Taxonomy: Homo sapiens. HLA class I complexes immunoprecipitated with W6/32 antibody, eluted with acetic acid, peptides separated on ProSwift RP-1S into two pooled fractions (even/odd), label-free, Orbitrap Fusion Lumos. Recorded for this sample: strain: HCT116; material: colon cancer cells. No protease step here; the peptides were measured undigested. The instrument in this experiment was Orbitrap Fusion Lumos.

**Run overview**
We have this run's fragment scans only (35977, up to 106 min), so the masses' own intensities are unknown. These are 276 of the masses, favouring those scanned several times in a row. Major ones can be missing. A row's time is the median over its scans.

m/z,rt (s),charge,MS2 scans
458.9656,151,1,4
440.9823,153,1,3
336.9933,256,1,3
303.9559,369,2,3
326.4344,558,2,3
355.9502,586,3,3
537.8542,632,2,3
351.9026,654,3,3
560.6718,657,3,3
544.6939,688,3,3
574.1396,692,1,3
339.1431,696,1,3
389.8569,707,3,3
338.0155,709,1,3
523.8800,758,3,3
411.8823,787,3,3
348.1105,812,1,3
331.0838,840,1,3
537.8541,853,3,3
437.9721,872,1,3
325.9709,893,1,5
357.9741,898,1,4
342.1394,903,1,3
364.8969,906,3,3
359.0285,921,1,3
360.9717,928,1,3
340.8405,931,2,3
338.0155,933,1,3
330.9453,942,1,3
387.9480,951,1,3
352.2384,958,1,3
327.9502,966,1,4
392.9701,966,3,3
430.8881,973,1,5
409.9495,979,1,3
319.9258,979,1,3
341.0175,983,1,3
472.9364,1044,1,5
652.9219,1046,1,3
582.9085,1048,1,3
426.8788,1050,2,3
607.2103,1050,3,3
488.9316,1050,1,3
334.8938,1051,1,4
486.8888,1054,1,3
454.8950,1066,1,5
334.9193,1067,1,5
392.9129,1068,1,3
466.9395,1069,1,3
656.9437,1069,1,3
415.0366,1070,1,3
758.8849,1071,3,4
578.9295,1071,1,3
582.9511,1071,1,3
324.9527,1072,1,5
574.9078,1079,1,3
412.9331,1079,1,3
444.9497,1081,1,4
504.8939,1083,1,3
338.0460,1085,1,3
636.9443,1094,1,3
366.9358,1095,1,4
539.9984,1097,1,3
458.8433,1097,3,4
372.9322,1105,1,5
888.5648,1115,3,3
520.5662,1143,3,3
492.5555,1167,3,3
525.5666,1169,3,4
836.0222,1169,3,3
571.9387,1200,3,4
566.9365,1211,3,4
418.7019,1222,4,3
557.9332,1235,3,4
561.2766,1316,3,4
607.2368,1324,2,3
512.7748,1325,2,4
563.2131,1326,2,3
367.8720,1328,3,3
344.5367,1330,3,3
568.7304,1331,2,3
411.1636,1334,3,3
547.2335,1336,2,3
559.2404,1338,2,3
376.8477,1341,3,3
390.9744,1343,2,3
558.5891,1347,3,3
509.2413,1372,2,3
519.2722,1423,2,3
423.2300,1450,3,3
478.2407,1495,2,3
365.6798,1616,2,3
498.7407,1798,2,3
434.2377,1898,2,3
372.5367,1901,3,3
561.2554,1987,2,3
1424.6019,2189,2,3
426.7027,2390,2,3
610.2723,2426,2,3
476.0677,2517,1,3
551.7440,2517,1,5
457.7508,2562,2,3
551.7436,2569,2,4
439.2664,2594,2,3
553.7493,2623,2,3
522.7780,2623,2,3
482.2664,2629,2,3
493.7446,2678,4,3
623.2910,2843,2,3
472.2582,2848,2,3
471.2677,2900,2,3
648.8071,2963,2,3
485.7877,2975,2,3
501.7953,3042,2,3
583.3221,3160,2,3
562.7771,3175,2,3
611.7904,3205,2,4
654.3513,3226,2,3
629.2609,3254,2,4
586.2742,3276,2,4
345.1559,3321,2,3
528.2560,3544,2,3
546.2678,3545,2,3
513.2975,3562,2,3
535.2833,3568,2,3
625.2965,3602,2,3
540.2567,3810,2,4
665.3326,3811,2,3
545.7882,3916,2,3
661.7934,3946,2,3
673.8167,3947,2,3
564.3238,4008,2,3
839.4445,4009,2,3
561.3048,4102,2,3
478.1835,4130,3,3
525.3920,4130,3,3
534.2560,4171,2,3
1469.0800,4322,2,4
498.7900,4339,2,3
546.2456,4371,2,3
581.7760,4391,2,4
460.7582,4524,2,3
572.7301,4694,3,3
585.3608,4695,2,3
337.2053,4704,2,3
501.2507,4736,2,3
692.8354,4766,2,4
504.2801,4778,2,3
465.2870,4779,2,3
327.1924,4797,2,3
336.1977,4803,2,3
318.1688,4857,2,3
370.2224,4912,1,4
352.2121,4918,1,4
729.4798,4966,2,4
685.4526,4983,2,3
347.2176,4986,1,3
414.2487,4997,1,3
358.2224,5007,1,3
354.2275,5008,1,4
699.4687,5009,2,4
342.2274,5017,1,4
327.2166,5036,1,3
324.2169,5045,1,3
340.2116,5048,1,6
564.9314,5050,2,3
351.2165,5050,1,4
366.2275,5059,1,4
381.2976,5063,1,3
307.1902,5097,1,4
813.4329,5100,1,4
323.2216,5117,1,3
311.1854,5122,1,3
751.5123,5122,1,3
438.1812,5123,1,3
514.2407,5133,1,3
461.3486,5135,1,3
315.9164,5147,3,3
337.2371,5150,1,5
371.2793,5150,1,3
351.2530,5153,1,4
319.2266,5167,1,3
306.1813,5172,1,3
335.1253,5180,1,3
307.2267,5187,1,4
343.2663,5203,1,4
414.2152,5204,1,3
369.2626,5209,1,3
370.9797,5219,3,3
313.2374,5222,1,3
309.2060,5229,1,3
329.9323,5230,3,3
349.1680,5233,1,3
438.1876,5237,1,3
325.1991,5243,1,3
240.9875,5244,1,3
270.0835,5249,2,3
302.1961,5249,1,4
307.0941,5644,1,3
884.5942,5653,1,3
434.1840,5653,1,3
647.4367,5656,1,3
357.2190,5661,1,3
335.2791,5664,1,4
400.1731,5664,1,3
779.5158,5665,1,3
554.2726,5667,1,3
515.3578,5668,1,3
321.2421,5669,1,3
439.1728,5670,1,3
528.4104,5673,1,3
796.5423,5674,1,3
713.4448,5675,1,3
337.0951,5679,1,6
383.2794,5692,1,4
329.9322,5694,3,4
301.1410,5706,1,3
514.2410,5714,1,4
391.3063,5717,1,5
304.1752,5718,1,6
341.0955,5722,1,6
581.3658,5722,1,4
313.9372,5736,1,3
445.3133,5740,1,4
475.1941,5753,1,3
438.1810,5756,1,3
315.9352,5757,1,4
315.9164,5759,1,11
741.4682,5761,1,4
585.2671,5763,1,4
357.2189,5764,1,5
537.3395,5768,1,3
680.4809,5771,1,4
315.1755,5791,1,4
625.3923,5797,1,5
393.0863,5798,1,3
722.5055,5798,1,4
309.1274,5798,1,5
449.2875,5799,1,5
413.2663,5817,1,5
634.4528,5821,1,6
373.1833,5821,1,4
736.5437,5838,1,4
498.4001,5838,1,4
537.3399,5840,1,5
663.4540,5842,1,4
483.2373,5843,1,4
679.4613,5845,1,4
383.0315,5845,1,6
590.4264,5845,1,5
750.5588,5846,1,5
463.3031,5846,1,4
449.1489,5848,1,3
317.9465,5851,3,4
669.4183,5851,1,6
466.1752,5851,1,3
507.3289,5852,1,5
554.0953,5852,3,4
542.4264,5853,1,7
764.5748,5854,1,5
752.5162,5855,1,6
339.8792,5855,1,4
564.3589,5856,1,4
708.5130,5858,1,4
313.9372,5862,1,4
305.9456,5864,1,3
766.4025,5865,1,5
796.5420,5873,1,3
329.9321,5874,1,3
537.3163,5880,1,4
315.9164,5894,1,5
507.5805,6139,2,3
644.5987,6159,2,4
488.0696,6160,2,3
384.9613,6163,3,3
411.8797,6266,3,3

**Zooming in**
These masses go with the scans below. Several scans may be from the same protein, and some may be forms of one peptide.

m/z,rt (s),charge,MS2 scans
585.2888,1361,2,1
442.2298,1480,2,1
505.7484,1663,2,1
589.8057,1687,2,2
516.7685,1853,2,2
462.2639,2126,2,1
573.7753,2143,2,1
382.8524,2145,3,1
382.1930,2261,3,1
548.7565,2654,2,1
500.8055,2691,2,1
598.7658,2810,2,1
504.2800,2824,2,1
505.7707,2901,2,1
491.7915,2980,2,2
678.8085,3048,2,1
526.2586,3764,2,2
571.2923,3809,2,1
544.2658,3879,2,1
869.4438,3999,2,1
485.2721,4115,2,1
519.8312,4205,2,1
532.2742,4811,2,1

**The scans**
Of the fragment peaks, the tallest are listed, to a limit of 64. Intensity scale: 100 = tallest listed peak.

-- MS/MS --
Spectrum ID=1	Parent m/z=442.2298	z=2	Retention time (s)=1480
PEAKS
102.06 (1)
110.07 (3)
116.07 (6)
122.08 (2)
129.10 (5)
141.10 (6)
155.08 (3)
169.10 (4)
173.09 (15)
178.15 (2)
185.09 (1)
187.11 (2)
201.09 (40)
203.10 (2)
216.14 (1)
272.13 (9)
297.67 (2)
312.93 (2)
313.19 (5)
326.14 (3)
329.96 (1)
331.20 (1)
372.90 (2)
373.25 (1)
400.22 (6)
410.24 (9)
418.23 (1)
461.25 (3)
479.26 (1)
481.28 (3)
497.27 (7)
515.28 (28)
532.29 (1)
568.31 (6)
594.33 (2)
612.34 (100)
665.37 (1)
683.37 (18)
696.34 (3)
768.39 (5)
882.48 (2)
What it could be:
#1 AEAPPSKSP (99%)
Peak annotations:
m/z 102.06: E immonium
m/z 116.07: y1
m/z 141.10: internal AP-CO
m/z 169.10: internal AP
m/z 173.09: a2
m/z 185.09: y2-H2O
m/z 201.09: b2
m/z 203.10: y2
m/z 216.14: internal SK
m/z 272.13: b3
m/z 297.67: y6-H2O²⁺
m/z 313.19: y3-H2O
m/z 331.20: y3
m/z 400.22: y4-H2O
m/z 410.24: internal PPSK
m/z 418.23: y4
m/z 497.27: y5-H2O
m/z 515.28: y5
m/z 594.33: y6-H2O
m/z 612.34: y6
m/z 665.37: y7-H2O
m/z 683.37: y7
m/z 768.39: b8

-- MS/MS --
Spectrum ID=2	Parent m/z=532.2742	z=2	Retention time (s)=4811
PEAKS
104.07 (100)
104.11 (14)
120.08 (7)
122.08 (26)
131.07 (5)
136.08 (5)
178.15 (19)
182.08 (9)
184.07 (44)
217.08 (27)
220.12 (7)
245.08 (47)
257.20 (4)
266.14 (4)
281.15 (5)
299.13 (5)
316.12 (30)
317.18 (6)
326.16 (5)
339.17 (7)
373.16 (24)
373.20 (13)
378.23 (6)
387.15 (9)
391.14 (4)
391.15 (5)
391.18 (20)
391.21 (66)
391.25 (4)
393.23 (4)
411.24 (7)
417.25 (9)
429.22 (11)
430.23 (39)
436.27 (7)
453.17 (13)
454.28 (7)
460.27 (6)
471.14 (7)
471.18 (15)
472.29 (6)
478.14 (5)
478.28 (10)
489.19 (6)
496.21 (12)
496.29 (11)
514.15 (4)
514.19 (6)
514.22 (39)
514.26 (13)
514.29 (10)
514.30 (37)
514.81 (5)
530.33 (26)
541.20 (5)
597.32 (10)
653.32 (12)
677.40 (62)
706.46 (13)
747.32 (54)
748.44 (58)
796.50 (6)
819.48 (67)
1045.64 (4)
What it could be:
#1 DEAAFLERL (99%)
Peak annotations:
m/z 120.08: F immonium
m/z 217.08: a2
m/z 245.08: b2
m/z 316.12: b3
m/z 387.15: b4
m/z 417.25: y3
m/z 530.33: y4
m/z 677.40: y5
m/z 748.44: y6
m/z 819.48: y7

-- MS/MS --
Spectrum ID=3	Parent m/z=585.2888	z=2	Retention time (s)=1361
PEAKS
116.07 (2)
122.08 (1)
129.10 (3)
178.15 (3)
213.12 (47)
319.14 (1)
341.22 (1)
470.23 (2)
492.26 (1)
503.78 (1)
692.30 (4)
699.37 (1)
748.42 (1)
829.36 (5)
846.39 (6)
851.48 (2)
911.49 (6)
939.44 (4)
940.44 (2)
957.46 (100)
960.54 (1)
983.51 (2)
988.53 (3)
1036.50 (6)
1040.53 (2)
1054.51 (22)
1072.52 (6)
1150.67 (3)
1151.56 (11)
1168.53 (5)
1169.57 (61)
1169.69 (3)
What it could be:
#1 EEYNRHKPP (99%)
Peak annotations:
m/z 116.07: y1
m/z 213.12: y2
m/z 341.22: y3
m/z 470.23: b7-H2O²⁺
m/z 692.30: b5
m/z 748.42: y6
m/z 829.36: b6
m/z 911.49: y7
m/z 939.44: b7-H2O
m/z 940.44: b7-NH3
m/z 957.46: b7
m/z 1036.50: b8-H2O
m/z 1040.53: y8
m/z 1054.51: b8
m/z 1169.57: precursor

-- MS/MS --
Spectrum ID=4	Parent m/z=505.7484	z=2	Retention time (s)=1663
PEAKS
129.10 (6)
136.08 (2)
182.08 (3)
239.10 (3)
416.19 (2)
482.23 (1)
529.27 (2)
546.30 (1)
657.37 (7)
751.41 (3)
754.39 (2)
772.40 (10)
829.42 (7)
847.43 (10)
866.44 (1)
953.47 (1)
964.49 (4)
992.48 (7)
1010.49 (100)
What it could be:
#1 GSDRIKDGY (99%)
Peak annotations:
m/z 136.08: Y immonium
m/z 182.08: y1
m/z 239.10: y2
m/z 416.19: b4
m/z 482.23: y4
m/z 529.27: b5
m/z 657.37: b6
m/z 751.41: y6
m/z 754.39: b7-H2O
m/z 772.40: b7
m/z 829.42: b8
m/z 866.44: y7
m/z 953.47: y8
m/z 1010.49: precursor

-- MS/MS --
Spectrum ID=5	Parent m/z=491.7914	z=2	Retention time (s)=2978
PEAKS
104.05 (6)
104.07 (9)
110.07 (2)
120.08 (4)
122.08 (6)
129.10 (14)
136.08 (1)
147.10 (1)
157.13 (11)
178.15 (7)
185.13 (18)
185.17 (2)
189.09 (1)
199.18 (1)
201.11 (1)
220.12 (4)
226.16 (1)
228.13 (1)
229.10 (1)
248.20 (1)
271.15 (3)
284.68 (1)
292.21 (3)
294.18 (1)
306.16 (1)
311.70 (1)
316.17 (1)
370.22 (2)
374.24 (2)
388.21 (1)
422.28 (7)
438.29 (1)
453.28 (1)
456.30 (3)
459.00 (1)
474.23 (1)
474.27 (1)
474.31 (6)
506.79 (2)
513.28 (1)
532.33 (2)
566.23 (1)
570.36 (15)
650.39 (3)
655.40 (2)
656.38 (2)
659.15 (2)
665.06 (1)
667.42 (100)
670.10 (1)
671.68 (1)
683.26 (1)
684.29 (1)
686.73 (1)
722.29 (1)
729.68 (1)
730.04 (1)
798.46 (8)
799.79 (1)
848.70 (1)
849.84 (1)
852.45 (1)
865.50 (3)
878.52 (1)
What it could be:
#1 ALMPPVKQV (99%)
Peak annotations:
m/z 104.05: M immonium
m/z 157.13: a2
m/z 185.13: b2
m/z 201.11: internal MP-CO
m/z 228.13: y2-H2O
m/z 229.10: internal MP
m/z 294.18: internal PPV
m/z 316.17: b3
m/z 374.24: y3
m/z 422.28: internal PPVK
m/z 453.28: internal PVKQ
m/z 570.36: y5
m/z 650.39: y6-NH3
m/z 667.42: y6
m/z 798.46: y7
m/z 865.50: b8

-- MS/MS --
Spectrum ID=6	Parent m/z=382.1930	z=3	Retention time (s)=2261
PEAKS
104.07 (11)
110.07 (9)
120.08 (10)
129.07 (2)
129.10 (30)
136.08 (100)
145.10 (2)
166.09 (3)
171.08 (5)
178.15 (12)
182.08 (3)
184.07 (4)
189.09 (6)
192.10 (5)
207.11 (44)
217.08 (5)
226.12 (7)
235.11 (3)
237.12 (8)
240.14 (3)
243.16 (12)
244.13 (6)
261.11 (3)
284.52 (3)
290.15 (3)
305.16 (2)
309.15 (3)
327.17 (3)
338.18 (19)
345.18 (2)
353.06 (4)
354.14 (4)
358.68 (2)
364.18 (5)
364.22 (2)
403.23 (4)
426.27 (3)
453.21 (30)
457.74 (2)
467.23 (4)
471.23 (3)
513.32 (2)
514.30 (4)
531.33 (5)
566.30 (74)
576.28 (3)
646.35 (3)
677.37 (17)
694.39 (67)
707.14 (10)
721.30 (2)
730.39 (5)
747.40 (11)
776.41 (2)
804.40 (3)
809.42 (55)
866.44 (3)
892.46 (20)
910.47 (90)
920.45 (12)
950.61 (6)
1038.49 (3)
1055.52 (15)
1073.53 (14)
What it could be:
#1 AYTDKIDRY (99%)
Peak annotations:
m/z 136.08: Y immonium
m/z 182.08: y1
m/z 189.09: internal TD-CO
m/z 207.11: a2
m/z 217.08: internal TD
m/z 235.11: b2
m/z 244.13: internal DK
m/z 327.17: internal TDK-H2O
m/z 338.18: y2
m/z 345.18: internal TDK
m/z 453.21: y3
m/z 513.32: internal KIDR
m/z 566.30: y4
m/z 677.37: y5-NH3
m/z 694.39: y5
m/z 809.42: y6
m/z 892.46: y7-H2O
m/z 910.47: y7
m/z 1055.52: y8-H2O
m/z 1073.53: y8

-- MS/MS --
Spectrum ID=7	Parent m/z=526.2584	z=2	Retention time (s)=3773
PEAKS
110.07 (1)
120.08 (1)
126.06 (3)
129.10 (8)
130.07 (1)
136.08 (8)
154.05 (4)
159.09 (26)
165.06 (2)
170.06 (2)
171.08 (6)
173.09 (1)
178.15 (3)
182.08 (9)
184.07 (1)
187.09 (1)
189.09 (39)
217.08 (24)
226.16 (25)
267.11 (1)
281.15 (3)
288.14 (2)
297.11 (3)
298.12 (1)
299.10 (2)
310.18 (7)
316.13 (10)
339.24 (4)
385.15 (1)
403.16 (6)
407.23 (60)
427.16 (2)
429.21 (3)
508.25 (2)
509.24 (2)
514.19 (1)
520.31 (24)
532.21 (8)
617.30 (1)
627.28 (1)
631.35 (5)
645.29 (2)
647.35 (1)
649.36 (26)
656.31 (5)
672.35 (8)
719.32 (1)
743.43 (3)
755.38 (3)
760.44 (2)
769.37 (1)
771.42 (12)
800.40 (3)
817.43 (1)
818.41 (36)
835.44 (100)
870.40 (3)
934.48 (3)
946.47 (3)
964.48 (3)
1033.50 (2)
What it could be:
#1 SEWELPKY (99%)
Peak annotations:
m/z 136.08: Y immonium
m/z 159.09: W immonium
m/z 182.08: y1
m/z 189.09: a2
m/z 217.08: b2
m/z 226.16: internal PK
m/z 288.14: internal EW-CO
m/z 298.12: internal EW-H2O
m/z 310.18: y2
m/z 316.13: internal EW
m/z 339.24: internal LPK
m/z 385.15: b3-H2O
m/z 403.16: b3
m/z 407.23: y3
m/z 429.21: internal WEL
m/z 514.19: b4-H2O
m/z 520.31: y4
m/z 532.21: b4
m/z 617.30: a5
m/z 627.28: b5-H2O
m/z 631.35: y5-H2O
m/z 645.29: b5
m/z 649.36: y5
m/z 817.43: y6-H2O
m/z 818.41: y6-NH3
m/z 835.44: y6
m/z 946.47: y7-H2O
m/z 964.48: y7

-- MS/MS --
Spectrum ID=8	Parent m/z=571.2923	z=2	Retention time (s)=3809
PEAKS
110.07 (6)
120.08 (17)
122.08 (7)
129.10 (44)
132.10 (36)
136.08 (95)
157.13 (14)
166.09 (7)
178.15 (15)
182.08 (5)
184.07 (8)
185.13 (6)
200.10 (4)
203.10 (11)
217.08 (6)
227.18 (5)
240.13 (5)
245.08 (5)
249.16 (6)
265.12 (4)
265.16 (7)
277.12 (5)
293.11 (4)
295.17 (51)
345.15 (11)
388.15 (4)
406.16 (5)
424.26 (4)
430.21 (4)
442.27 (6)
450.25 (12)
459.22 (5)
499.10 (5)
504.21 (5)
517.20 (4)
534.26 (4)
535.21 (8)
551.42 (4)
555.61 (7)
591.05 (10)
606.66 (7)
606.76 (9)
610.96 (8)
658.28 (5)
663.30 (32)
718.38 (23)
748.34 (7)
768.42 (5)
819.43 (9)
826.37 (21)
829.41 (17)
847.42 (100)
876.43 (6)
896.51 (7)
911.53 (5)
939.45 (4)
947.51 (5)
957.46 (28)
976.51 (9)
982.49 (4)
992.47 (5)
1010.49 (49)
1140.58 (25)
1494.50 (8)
What it could be:
#1 ALKEEFEYI (98%)
Peak annotations:
m/z 120.08: F immonium
m/z 132.10: y1
m/z 136.08: Y immonium
m/z 157.13: a2
m/z 185.13: b2
m/z 265.12: internal EY-CO
m/z 277.12: internal EF
m/z 293.11: internal EY
m/z 295.17: y2
m/z 388.15: internal EEF-H2O
m/z 406.16: internal EEF
m/z 424.26: b4-H2O
m/z 442.27: b4
m/z 534.26: internal KEEF
m/z 535.21: internal EEFE
m/z 718.38: b6
m/z 819.43: a7
m/z 829.41: b7-H2O
m/z 847.42: b7
m/z 939.45: y7-H2O
m/z 957.46: y7
m/z 982.49: a8
m/z 992.47: b8-H2O
m/z 1010.49: b8

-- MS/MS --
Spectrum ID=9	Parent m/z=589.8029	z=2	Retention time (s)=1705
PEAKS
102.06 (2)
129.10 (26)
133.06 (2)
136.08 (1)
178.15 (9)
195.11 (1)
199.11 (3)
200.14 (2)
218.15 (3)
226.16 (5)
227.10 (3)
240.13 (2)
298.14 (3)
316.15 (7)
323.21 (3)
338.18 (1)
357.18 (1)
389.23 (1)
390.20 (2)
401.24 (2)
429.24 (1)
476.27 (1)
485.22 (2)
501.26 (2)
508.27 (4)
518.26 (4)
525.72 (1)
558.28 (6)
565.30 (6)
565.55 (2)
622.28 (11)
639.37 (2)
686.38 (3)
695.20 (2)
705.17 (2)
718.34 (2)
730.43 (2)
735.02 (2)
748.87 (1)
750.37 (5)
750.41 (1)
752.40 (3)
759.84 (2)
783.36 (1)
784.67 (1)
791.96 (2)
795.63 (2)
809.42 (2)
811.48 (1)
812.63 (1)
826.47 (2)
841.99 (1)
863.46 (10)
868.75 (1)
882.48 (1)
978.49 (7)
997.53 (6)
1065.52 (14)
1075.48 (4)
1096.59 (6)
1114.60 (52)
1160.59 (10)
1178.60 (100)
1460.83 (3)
What it could be:
#1 LSDLKHM(ox)RY (99%)
Peak annotations:
m/z 136.08: Y immonium
m/z 298.14: b3-H2O
m/z 316.15: b3
m/z 338.18: y2
m/z 401.24: a4
m/z 429.24: b4
m/z 485.22: y3
m/z 558.28: y4-CH4SO
m/z 622.28: y4
m/z 686.38: y5-CH4SO
m/z 750.37: y5
m/z 863.46: y6
m/z 978.49: y7
m/z 997.53: b8
m/z 1065.52: y8
m/z 1178.60: precursor

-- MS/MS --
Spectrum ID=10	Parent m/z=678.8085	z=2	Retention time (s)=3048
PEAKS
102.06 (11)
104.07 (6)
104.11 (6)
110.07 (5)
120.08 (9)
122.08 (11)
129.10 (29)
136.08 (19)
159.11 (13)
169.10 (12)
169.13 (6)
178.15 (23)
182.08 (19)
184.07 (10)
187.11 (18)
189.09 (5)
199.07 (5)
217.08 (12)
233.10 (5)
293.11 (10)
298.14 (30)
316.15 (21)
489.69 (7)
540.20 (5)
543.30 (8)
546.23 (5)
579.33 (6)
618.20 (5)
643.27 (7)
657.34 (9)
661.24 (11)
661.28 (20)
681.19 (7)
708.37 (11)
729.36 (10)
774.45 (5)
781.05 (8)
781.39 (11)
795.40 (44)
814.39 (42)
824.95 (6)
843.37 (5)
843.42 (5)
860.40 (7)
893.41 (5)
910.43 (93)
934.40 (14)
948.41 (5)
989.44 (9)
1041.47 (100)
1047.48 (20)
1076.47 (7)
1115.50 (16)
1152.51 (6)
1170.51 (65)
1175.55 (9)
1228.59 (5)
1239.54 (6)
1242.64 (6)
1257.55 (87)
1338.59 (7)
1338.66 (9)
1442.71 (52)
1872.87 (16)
What it could be:
#1 VSEMDSERLQY (99%)
Peak annotations:
m/z 102.06: E immonium
m/z 136.08: Y immonium
m/z 159.11: a2
m/z 169.10: b2-H2O
m/z 182.08: y1
m/z 187.11: b2
m/z 189.09: internal SE-CO
m/z 199.07: internal SE-H2O
m/z 217.08: internal SE
m/z 293.11: y2-NH3
m/z 298.14: b3-H2O
m/z 316.15: b3
m/z 579.33: y4
m/z 708.37: y5
m/z 795.40: y6
m/z 893.41: y7-NH3
m/z 910.43: y7
m/z 934.40: b8
m/z 1041.47: y8
m/z 1047.48: b9
m/z 1152.51: y9-H2O
m/z 1170.51: y9
m/z 1175.55: b10
m/z 1239.54: y10-H2O
m/z 1257.55: y10

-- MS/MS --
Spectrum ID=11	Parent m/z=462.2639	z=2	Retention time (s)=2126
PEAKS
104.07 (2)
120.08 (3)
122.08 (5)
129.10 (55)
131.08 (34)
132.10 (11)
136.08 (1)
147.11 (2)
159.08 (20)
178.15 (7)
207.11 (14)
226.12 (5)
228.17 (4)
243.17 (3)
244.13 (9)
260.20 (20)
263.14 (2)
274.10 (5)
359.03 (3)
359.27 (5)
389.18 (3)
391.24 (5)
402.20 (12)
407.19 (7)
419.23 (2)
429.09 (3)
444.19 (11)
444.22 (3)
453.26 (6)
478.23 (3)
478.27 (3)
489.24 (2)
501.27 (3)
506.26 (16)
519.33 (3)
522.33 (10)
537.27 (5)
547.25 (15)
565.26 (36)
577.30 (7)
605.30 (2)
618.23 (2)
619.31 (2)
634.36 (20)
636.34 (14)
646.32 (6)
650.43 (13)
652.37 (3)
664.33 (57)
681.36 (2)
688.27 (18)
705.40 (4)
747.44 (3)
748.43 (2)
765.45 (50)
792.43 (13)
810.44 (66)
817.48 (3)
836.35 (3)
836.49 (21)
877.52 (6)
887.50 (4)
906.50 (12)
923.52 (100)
What it could be:
#1 SADKYVKI (99%)
Peak annotations:
m/z 131.08: a2
m/z 132.10: y1
m/z 136.08: Y immonium
m/z 159.08: b2
m/z 228.17: internal VK
m/z 243.17: y2-NH3
m/z 244.13: internal DK
m/z 260.20: y2
m/z 263.14: internal YV
m/z 274.10: b3
m/z 359.27: y3
m/z 391.24: internal KYV
m/z 402.20: b4
m/z 407.19: internal DKY
m/z 453.26: precursor-H2O²⁺
m/z 478.23: internal ADKY
m/z 506.26: internal DKYV
m/z 519.33: internal KYVK
m/z 522.33: y4
m/z 537.27: a5
m/z 547.25: b5-H2O
m/z 565.26: b5
m/z 636.34: a6
m/z 646.32: b6-H2O
m/z 650.43: y5
m/z 664.33: b6
m/z 747.44: y6-H2O
m/z 748.43: y6-NH3
m/z 765.45: y6
m/z 792.43: b7
m/z 836.49: y7
m/z 923.52: precursor

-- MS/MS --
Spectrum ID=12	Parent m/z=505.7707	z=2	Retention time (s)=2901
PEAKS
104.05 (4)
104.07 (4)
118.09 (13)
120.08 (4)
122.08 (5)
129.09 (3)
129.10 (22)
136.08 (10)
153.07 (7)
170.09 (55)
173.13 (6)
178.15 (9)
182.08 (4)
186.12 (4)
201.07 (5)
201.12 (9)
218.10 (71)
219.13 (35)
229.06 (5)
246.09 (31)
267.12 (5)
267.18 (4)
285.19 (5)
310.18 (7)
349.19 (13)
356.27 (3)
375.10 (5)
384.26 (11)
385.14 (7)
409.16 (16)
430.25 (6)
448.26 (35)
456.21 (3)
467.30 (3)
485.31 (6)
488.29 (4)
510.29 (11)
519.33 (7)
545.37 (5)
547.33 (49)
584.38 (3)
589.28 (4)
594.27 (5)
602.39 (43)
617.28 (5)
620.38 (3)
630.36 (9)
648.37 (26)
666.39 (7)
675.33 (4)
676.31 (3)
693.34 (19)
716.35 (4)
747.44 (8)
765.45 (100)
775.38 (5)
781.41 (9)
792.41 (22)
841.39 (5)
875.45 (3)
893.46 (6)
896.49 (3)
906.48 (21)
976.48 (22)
What it could be:
#1 NMYGKVVTV (99%)
Peak annotations:
m/z 104.05: M immonium
m/z 118.09: y1
m/z 136.08: Y immonium
m/z 186.12: internal GK
m/z 201.12: y2-H2O
m/z 218.10: a2
m/z 219.13: y2
m/z 229.06: b2-NH3
m/z 246.09: b2
m/z 285.19: internal GKV
m/z 349.19: internal YGK
m/z 384.26: internal GKVV
m/z 409.16: b3
m/z 448.26: internal YGKV
m/z 545.37: y5
m/z 584.38: y6-H2O
m/z 594.27: b5
m/z 602.39: y6
m/z 675.33: b6-H2O
m/z 676.31: b6-NH3
m/z 693.34: b6
m/z 747.44: y7-H2O
m/z 765.45: y7
m/z 775.38: b7-NH3
m/z 792.41: b7
m/z 875.45: b8-H2O
m/z 893.46: b8
m/z 896.49: y8

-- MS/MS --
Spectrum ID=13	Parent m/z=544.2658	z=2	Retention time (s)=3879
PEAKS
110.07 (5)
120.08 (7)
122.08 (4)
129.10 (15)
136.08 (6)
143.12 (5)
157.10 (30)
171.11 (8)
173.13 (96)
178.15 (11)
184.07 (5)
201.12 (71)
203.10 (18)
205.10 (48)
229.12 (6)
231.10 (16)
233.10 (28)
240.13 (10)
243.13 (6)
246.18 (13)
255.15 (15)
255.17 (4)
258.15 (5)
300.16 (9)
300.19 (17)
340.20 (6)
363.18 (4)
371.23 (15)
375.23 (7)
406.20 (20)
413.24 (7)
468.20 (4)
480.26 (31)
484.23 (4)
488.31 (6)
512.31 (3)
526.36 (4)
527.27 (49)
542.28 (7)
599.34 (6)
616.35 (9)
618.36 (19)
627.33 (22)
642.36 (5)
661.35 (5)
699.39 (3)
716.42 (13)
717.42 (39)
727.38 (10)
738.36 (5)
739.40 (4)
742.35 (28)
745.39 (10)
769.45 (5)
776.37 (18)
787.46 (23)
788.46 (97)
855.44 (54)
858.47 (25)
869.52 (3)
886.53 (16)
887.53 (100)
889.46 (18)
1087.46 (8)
What it could be:
#1 TMLDFPQHV (99%)
Peak annotations:
m/z 110.07: H immonium
m/z 120.08: F immonium
m/z 205.10: a2
m/z 233.10: b2
m/z 255.15: y2
m/z 363.18: internal PQH
m/z 480.26: y4
m/z 627.33: y5
m/z 742.35: y6
m/z 855.44: y7
Apparently also in the isolation window: SLVAVELEKV, 2+, precursor 543.82. Ions: b2 201.12, y2 246.18, b3 300.19, b4 371.23, y3 375.23, y4 488.31, b6 599.34, y6 716.42, y7 787.46, y8 886.53

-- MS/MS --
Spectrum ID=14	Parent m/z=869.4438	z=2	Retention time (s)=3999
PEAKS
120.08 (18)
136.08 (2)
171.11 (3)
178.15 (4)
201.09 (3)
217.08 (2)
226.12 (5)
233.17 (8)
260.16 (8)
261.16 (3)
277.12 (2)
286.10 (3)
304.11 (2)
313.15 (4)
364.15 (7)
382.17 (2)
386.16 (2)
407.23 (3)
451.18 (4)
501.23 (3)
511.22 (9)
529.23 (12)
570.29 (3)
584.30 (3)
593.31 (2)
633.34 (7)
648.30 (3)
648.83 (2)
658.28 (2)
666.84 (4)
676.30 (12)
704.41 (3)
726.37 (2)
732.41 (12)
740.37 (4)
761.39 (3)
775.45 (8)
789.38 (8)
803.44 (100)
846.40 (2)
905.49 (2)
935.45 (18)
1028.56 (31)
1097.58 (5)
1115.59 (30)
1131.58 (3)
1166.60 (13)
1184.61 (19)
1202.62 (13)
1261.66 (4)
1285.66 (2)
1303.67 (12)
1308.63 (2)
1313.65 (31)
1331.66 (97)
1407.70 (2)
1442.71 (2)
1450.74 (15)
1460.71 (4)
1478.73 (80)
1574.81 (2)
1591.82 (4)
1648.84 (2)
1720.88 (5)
What it could be:
#1 AEYLRVAPQSSEFIGA (99%)
Peak annotations:
m/z 120.08: F immonium
m/z 136.08: Y immonium
m/z 171.11: internal VA
m/z 201.09: b2
m/z 217.08: internal SE
m/z 226.12: internal PQ
m/z 233.17: internal FI-CO
m/z 260.16: y3
m/z 261.16: internal FI
m/z 277.12: internal EF
m/z 286.10: internal SSE-H2O
m/z 304.11: internal SSE
m/z 313.15: internal PQS
m/z 364.15: b3
m/z 407.23: y4
m/z 451.18: internal SSEF
m/z 529.23: internal PQSSE
m/z 633.34: b5
m/z 676.30: internal PQSSEF
m/z 704.41: a6
m/z 732.41: b6
m/z 775.45: a7
m/z 803.44: b7
m/z 935.45: y9
m/z 1028.56: b9
m/z 1097.58: b10-H2O
m/z 1115.59: b10
m/z 1184.61: b11-H2O
m/z 1202.62: b11
m/z 1261.66: y12
m/z 1303.67: a12
m/z 1313.65: b12-H2O
m/z 1331.66: b12
m/z 1450.74: a13
m/z 1460.71: b13-H2O
m/z 1478.73: b13
m/z 1591.82: b14
m/z 1648.84: b15

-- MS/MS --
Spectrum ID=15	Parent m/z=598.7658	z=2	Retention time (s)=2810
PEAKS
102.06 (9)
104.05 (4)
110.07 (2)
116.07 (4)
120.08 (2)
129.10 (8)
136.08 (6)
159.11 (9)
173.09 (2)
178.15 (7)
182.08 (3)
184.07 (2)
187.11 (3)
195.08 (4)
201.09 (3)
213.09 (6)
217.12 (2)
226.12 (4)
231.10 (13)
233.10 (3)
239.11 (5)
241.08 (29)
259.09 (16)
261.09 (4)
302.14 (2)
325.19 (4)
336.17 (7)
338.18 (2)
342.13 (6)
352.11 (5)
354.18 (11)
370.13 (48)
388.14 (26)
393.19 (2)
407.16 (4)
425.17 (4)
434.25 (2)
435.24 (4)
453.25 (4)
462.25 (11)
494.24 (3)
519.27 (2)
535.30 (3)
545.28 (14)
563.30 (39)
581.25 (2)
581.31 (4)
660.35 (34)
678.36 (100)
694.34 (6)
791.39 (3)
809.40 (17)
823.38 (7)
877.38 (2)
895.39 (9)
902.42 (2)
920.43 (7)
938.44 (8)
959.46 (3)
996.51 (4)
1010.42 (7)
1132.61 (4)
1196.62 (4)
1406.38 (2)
What it could be:
#1 EEEMPQVHTP (99%)
Peak annotations:
m/z 102.06: a1
m/z 104.05: M immonium
m/z 110.07: H immonium
m/z 116.07: y1
m/z 217.12: y2
m/z 226.12: internal PQ
m/z 231.10: a2
m/z 233.10: internal EM-CO
m/z 239.11: internal HT
m/z 241.08: b2-H2O
m/z 259.09: b2
m/z 261.09: internal EM
m/z 325.19: internal PQV
m/z 336.17: y3-H2O
m/z 338.18: internal VHT
m/z 354.18: y3
m/z 370.13: b3-H2O
m/z 388.14: b3
m/z 435.24: y4-H2O
m/z 453.25: y4
m/z 462.25: internal PQVH
m/z 563.30: y5-H2O
m/z 581.31: y5
m/z 660.35: y6-H2O
m/z 678.36: y6
m/z 791.39: y7-H2O
m/z 809.40: y7
m/z 920.43: y8-H2O
m/z 938.44: y8

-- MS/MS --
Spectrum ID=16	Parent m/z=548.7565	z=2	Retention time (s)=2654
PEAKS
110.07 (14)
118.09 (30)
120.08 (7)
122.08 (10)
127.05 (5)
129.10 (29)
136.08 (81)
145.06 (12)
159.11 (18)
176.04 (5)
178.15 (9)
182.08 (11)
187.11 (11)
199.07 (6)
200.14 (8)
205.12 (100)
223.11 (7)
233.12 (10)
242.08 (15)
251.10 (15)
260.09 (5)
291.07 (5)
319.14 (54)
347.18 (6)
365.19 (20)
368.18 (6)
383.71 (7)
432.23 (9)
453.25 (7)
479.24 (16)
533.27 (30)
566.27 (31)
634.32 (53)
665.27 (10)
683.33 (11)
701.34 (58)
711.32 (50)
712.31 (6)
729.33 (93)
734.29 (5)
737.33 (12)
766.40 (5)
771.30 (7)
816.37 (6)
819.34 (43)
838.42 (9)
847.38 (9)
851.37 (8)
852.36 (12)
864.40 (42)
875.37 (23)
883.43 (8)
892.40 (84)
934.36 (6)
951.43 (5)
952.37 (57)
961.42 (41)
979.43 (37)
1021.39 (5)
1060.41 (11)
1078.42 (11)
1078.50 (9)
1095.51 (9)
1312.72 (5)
What it could be:
#1 NLHNSYYSV (99%)
Peak annotations:
m/z 110.07: H immonium
m/z 118.09: y1
m/z 136.08: Y immonium
m/z 187.11: y2-H2O
m/z 200.14: a2
m/z 205.12: y2
m/z 223.11: internal SY-CO
m/z 251.10: internal SY
m/z 347.18: b3-H2O
m/z 365.19: b3
m/z 368.18: y3
m/z 479.24: b4
m/z 566.27: b5
m/z 701.34: a6
m/z 711.32: b6-H2O
m/z 712.31: b6-NH3
m/z 729.33: b6
m/z 851.37: y7-H2O
m/z 852.36: y7-NH3
m/z 864.40: a7
m/z 875.37: b7-NH3
m/z 892.40: b7
m/z 951.43: a8
m/z 961.42: b8-H2O
m/z 979.43: b8

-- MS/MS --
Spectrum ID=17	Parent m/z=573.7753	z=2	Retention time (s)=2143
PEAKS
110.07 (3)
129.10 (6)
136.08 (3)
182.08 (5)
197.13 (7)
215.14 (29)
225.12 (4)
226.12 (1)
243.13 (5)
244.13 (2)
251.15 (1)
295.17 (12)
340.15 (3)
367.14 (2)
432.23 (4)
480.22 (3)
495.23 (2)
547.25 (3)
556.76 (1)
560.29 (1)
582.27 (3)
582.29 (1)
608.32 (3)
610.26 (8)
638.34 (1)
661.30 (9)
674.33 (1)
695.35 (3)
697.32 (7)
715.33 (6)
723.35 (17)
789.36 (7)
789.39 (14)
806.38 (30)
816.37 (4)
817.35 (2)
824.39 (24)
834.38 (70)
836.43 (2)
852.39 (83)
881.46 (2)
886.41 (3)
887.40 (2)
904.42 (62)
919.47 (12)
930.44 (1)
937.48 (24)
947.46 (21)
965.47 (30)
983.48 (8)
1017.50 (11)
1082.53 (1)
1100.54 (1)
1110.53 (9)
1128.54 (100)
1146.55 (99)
What it could be:
#1 EIDKNDHLY (99%)
Peak annotations:
m/z 110.07: H immonium
m/z 136.08: Y immonium
m/z 182.08: y1
m/z 215.14: a2
m/z 225.12: b2-H2O
m/z 243.13: b2
m/z 244.13: internal DK
m/z 251.15: internal HL
m/z 295.17: y2
m/z 340.15: b3-H2O
m/z 367.14: internal NDH
m/z 432.23: y3
m/z 480.22: internal NDHL
m/z 495.23: internal KNDH
m/z 547.25: y4
m/z 582.29: b5-H2O
m/z 661.30: y5
m/z 697.32: b6-H2O
m/z 715.33: b6
m/z 789.39: y6
m/z 824.39: a7
m/z 834.38: b7-H2O
m/z 852.39: b7
m/z 886.41: y7-H2O
m/z 887.40: y7-NH3
m/z 904.42: y7
m/z 937.48: a8
m/z 947.46: b8-H2O
m/z 965.47: b8
m/z 1017.50: y8
m/z 1146.55: precursor

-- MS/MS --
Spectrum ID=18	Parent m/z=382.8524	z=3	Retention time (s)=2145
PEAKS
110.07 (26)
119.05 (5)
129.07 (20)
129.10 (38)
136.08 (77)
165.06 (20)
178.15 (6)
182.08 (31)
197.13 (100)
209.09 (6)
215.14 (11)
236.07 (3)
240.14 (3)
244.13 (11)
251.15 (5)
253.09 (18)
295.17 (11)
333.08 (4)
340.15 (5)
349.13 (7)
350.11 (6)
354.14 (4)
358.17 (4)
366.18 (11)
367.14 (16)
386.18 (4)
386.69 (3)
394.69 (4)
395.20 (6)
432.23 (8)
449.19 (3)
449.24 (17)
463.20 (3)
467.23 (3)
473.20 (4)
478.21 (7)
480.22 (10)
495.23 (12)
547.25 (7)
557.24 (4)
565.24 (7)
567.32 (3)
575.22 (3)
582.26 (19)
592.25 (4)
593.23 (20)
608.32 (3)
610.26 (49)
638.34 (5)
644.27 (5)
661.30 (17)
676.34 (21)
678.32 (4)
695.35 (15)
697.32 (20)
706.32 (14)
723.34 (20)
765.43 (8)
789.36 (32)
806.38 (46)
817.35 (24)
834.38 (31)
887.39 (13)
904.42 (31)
The same neutral mass as scan 17, in a different charge state and at about the same time. Shared peaks include that scan's y1, y2, y3, y4, y5 and y7.
What it could be:
#1 EIDKNDHLY (99%)
Peak annotations:
m/z 110.07: H immonium
m/z 136.08: Y immonium
m/z 182.08: y1
m/z 215.14: a2
m/z 295.17: y2
m/z 340.15: b3-H2O
m/z 358.17: internal DKN
m/z 366.18: internal DHL
m/z 367.14: internal NDH
m/z 386.69: y6-NH3²⁺
m/z 395.20: y6²⁺
m/z 432.23: y3
m/z 473.20: internal DKND
m/z 480.22: internal NDHL
m/z 495.23: internal KNDH
m/z 547.25: y4
m/z 644.27: y5-NH3
m/z 661.30: y5
m/z 697.32: b6-H2O
m/z 834.38: b7-H2O
m/z 887.39: y7-NH3
m/z 904.42: y7

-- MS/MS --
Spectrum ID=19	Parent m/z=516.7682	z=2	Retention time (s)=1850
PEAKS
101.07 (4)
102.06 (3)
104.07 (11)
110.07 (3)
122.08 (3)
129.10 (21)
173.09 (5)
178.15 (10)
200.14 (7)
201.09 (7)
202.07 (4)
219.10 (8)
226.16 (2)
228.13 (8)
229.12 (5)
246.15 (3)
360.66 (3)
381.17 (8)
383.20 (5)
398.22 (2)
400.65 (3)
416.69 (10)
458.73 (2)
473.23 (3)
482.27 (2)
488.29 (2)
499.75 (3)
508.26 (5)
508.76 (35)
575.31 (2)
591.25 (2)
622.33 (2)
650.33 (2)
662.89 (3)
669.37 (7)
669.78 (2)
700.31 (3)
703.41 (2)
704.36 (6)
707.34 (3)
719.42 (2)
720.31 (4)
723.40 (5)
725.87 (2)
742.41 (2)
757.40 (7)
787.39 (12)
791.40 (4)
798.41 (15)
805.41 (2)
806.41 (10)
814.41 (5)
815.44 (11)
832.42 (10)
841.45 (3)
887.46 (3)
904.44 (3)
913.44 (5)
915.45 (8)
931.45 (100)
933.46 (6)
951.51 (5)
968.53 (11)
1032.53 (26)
What it could be:
#1 KM(ox)FQVHQV (90%)
Peak annotations:
m/z 101.07: Q immonium
m/z 110.07: H immonium
m/z 228.13: y2-H2O
m/z 229.12: y2-NH3
m/z 246.15: y2
m/z 383.20: y3
m/z 482.27: y4
m/z 508.26: precursor-NH3²⁺
m/z 650.33: b5
m/z 723.40: b6-CH4SO
m/z 757.40: y6
m/z 787.39: b6
m/z 887.46: a7
m/z 904.44: y7
m/z 915.45: b7
m/z 1032.53: precursor

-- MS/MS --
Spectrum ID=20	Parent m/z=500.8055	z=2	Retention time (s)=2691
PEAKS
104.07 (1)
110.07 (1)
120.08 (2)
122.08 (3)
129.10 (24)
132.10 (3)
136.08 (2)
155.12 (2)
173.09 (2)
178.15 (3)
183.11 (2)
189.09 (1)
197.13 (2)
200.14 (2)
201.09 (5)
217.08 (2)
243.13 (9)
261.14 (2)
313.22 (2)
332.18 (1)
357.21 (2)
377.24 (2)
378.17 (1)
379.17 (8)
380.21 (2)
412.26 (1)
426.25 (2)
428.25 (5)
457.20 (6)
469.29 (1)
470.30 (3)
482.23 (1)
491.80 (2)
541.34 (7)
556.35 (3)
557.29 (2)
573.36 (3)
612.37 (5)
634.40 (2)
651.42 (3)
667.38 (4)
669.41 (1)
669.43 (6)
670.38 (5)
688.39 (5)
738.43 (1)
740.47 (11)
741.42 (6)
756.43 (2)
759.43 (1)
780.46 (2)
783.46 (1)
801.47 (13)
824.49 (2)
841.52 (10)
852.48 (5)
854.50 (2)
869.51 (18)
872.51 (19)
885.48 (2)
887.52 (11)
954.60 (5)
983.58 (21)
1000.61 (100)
What it could be:
#1 KALDKIAEI (99%)
Peak annotations:
m/z 132.10: y1
m/z 183.11: b2-NH3
m/z 200.14: b2
m/z 243.13: y2-H2O
m/z 261.14: y2
m/z 313.22: b3
m/z 332.18: y3
m/z 357.21: internal LDK
m/z 426.25: b8-H2O²⁺
m/z 428.25: b4
m/z 470.30: internal LDKI
m/z 491.80: precursor-H2O²⁺
m/z 556.35: b5
m/z 573.36: y5
m/z 651.42: b6-H2O
m/z 669.43: b6
m/z 670.38: y6-H2O
m/z 688.39: y6
m/z 740.47: b7
m/z 783.46: y7-H2O
m/z 801.47: y7
m/z 841.52: a8
m/z 852.48: b8-NH3
m/z 854.50: y8-H2O
m/z 869.51: b8
m/z 872.51: y8
m/z 1000.61: precursor

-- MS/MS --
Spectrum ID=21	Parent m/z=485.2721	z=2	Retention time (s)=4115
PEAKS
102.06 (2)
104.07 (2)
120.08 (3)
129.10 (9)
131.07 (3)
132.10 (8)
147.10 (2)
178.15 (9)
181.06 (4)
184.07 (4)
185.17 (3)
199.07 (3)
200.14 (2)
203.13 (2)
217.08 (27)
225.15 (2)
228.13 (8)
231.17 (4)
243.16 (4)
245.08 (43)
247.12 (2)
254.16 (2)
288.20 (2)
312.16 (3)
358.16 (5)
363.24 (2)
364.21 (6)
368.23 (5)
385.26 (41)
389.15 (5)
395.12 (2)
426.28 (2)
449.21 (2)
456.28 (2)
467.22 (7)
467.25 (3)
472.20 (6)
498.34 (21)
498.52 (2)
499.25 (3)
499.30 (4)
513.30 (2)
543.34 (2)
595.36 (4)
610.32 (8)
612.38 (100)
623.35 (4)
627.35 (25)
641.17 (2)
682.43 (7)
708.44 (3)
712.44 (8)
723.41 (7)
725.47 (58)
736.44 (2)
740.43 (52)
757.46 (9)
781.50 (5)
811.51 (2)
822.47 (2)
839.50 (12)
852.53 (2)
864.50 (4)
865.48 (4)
What it could be:
#1 DEINIPRL (99%)
Peak annotations:
m/z 102.06: E immonium
m/z 132.10: y1
m/z 200.14: internal IN-CO
m/z 217.08: a2
m/z 228.13: internal IN
m/z 245.08: b2
m/z 254.16: internal PR
m/z 288.20: y2
m/z 358.16: b3
m/z 363.24: y6²⁺
m/z 368.23: y3-NH3
m/z 385.26: y3
m/z 472.20: b4
m/z 498.34: y4
m/z 595.36: y5-NH3
m/z 612.38: y5
m/z 708.44: y6-NH3
m/z 725.47: y6

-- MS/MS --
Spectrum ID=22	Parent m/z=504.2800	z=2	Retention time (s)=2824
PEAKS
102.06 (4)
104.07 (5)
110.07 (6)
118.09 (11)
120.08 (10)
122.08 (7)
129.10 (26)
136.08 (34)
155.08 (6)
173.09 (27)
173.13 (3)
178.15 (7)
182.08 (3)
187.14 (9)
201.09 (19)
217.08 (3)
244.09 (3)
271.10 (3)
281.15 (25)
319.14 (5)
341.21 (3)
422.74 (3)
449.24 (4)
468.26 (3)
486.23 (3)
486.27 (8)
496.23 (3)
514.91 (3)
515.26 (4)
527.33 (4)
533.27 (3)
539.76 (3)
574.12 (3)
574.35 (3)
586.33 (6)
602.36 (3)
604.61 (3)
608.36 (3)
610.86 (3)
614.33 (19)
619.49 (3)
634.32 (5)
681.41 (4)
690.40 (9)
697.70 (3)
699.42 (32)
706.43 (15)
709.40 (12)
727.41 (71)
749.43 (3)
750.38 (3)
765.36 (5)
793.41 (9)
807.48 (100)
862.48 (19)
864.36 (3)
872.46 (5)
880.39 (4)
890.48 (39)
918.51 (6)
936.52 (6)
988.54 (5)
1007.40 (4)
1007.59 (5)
What it could be:
#1 AETGRVIYV (99%)
Peak annotations:
m/z 102.06: E immonium
m/z 118.09: y1
m/z 136.08: Y immonium
m/z 173.09: a2
m/z 201.09: b2
m/z 281.15: y2
m/z 515.26: b5
m/z 586.33: a6
m/z 614.33: b6
m/z 699.42: a7
m/z 706.43: y6
m/z 709.40: b7-H2O
m/z 727.41: b7
m/z 807.48: y7
m/z 862.48: a8
m/z 872.46: b8-H2O
m/z 890.48: b8
m/z 918.51: y8-H2O
m/z 936.52: y8

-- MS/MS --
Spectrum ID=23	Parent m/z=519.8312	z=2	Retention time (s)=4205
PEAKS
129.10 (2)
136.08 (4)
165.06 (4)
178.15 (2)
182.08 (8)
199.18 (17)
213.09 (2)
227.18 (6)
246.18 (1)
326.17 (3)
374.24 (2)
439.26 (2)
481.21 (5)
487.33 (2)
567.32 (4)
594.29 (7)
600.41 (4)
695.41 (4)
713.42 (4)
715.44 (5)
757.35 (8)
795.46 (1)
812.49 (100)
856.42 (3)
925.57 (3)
What it could be:
#1 LLPDLIQKV (99%)
Peak annotations:
m/z 199.18: a2
m/z 213.09: internal PD
m/z 227.18: b2
m/z 246.18: y2
m/z 326.17: internal LPD
m/z 374.24: y3
m/z 439.26: b4
m/z 487.33: y4
m/z 567.32: internal PDLIQ
m/z 600.41: y5
m/z 695.41: internal PDLIQK
m/z 715.44: y6
m/z 795.46: y7-NH3
m/z 812.49: y7
m/z 925.57: y8

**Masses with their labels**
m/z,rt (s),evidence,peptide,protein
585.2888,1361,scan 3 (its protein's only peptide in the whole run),EEYNRHKPP,EEF2K (rests on one peptide)
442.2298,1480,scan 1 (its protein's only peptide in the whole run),AEAPPSKSP,REPS1 (rests on one peptide)
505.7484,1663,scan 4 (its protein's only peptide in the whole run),GSDRIKDGY,FAM216A (rests on one peptide)
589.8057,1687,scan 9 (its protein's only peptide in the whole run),LSDLKHM(ox)RY,HAUS6 (rests on one peptide)
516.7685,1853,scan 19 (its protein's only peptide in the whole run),KM(ox)FQVHQV,UBAC2 (rests on one peptide)
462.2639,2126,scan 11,SADKYVKI,PWP1
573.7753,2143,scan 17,EIDKNDHLY,MAGED2
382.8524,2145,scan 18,EIDKNDHLY,MAGED2
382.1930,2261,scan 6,AYTDKIDRY,TSPAN4
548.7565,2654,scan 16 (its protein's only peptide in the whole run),NLHNSYYSV,CCNG2 (rests on one peptide)
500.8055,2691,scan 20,KALDKIAEI,SGF29
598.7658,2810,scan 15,EEEMPQVHTP,MCM3
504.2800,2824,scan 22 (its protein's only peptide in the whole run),AETGRVIYV,ARNT2 (rests on one peptide)
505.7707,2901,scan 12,NMYGKVVTV,SUPT5H
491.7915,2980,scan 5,ALMPPVKQV,ARHGAP12
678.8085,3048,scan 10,VSEMDSERLQY,PPFIBP1
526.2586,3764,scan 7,SEWELPKY,ARHGAP12
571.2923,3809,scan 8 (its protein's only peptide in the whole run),ALKEEFEYI,LNPK (rests on one peptide)
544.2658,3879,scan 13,TMLDFPQHV,NLN
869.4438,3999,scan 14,AEYLRVAPQSSEFIGA,EGFR
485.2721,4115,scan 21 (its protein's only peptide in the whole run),DEINIPRL,FANCD2 (rests on one peptide)
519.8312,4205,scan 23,LLPDLIQKV,NPEPPS
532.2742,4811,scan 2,DEAAFLERL,CALD1

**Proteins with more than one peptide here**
- Scans 5 and 7: 2 peptides of Rho GTPase-activating protein 12 (ARHGAP12, Q8IWW6). These scans cover residues 76-84 and 384-391 of its 846 residues.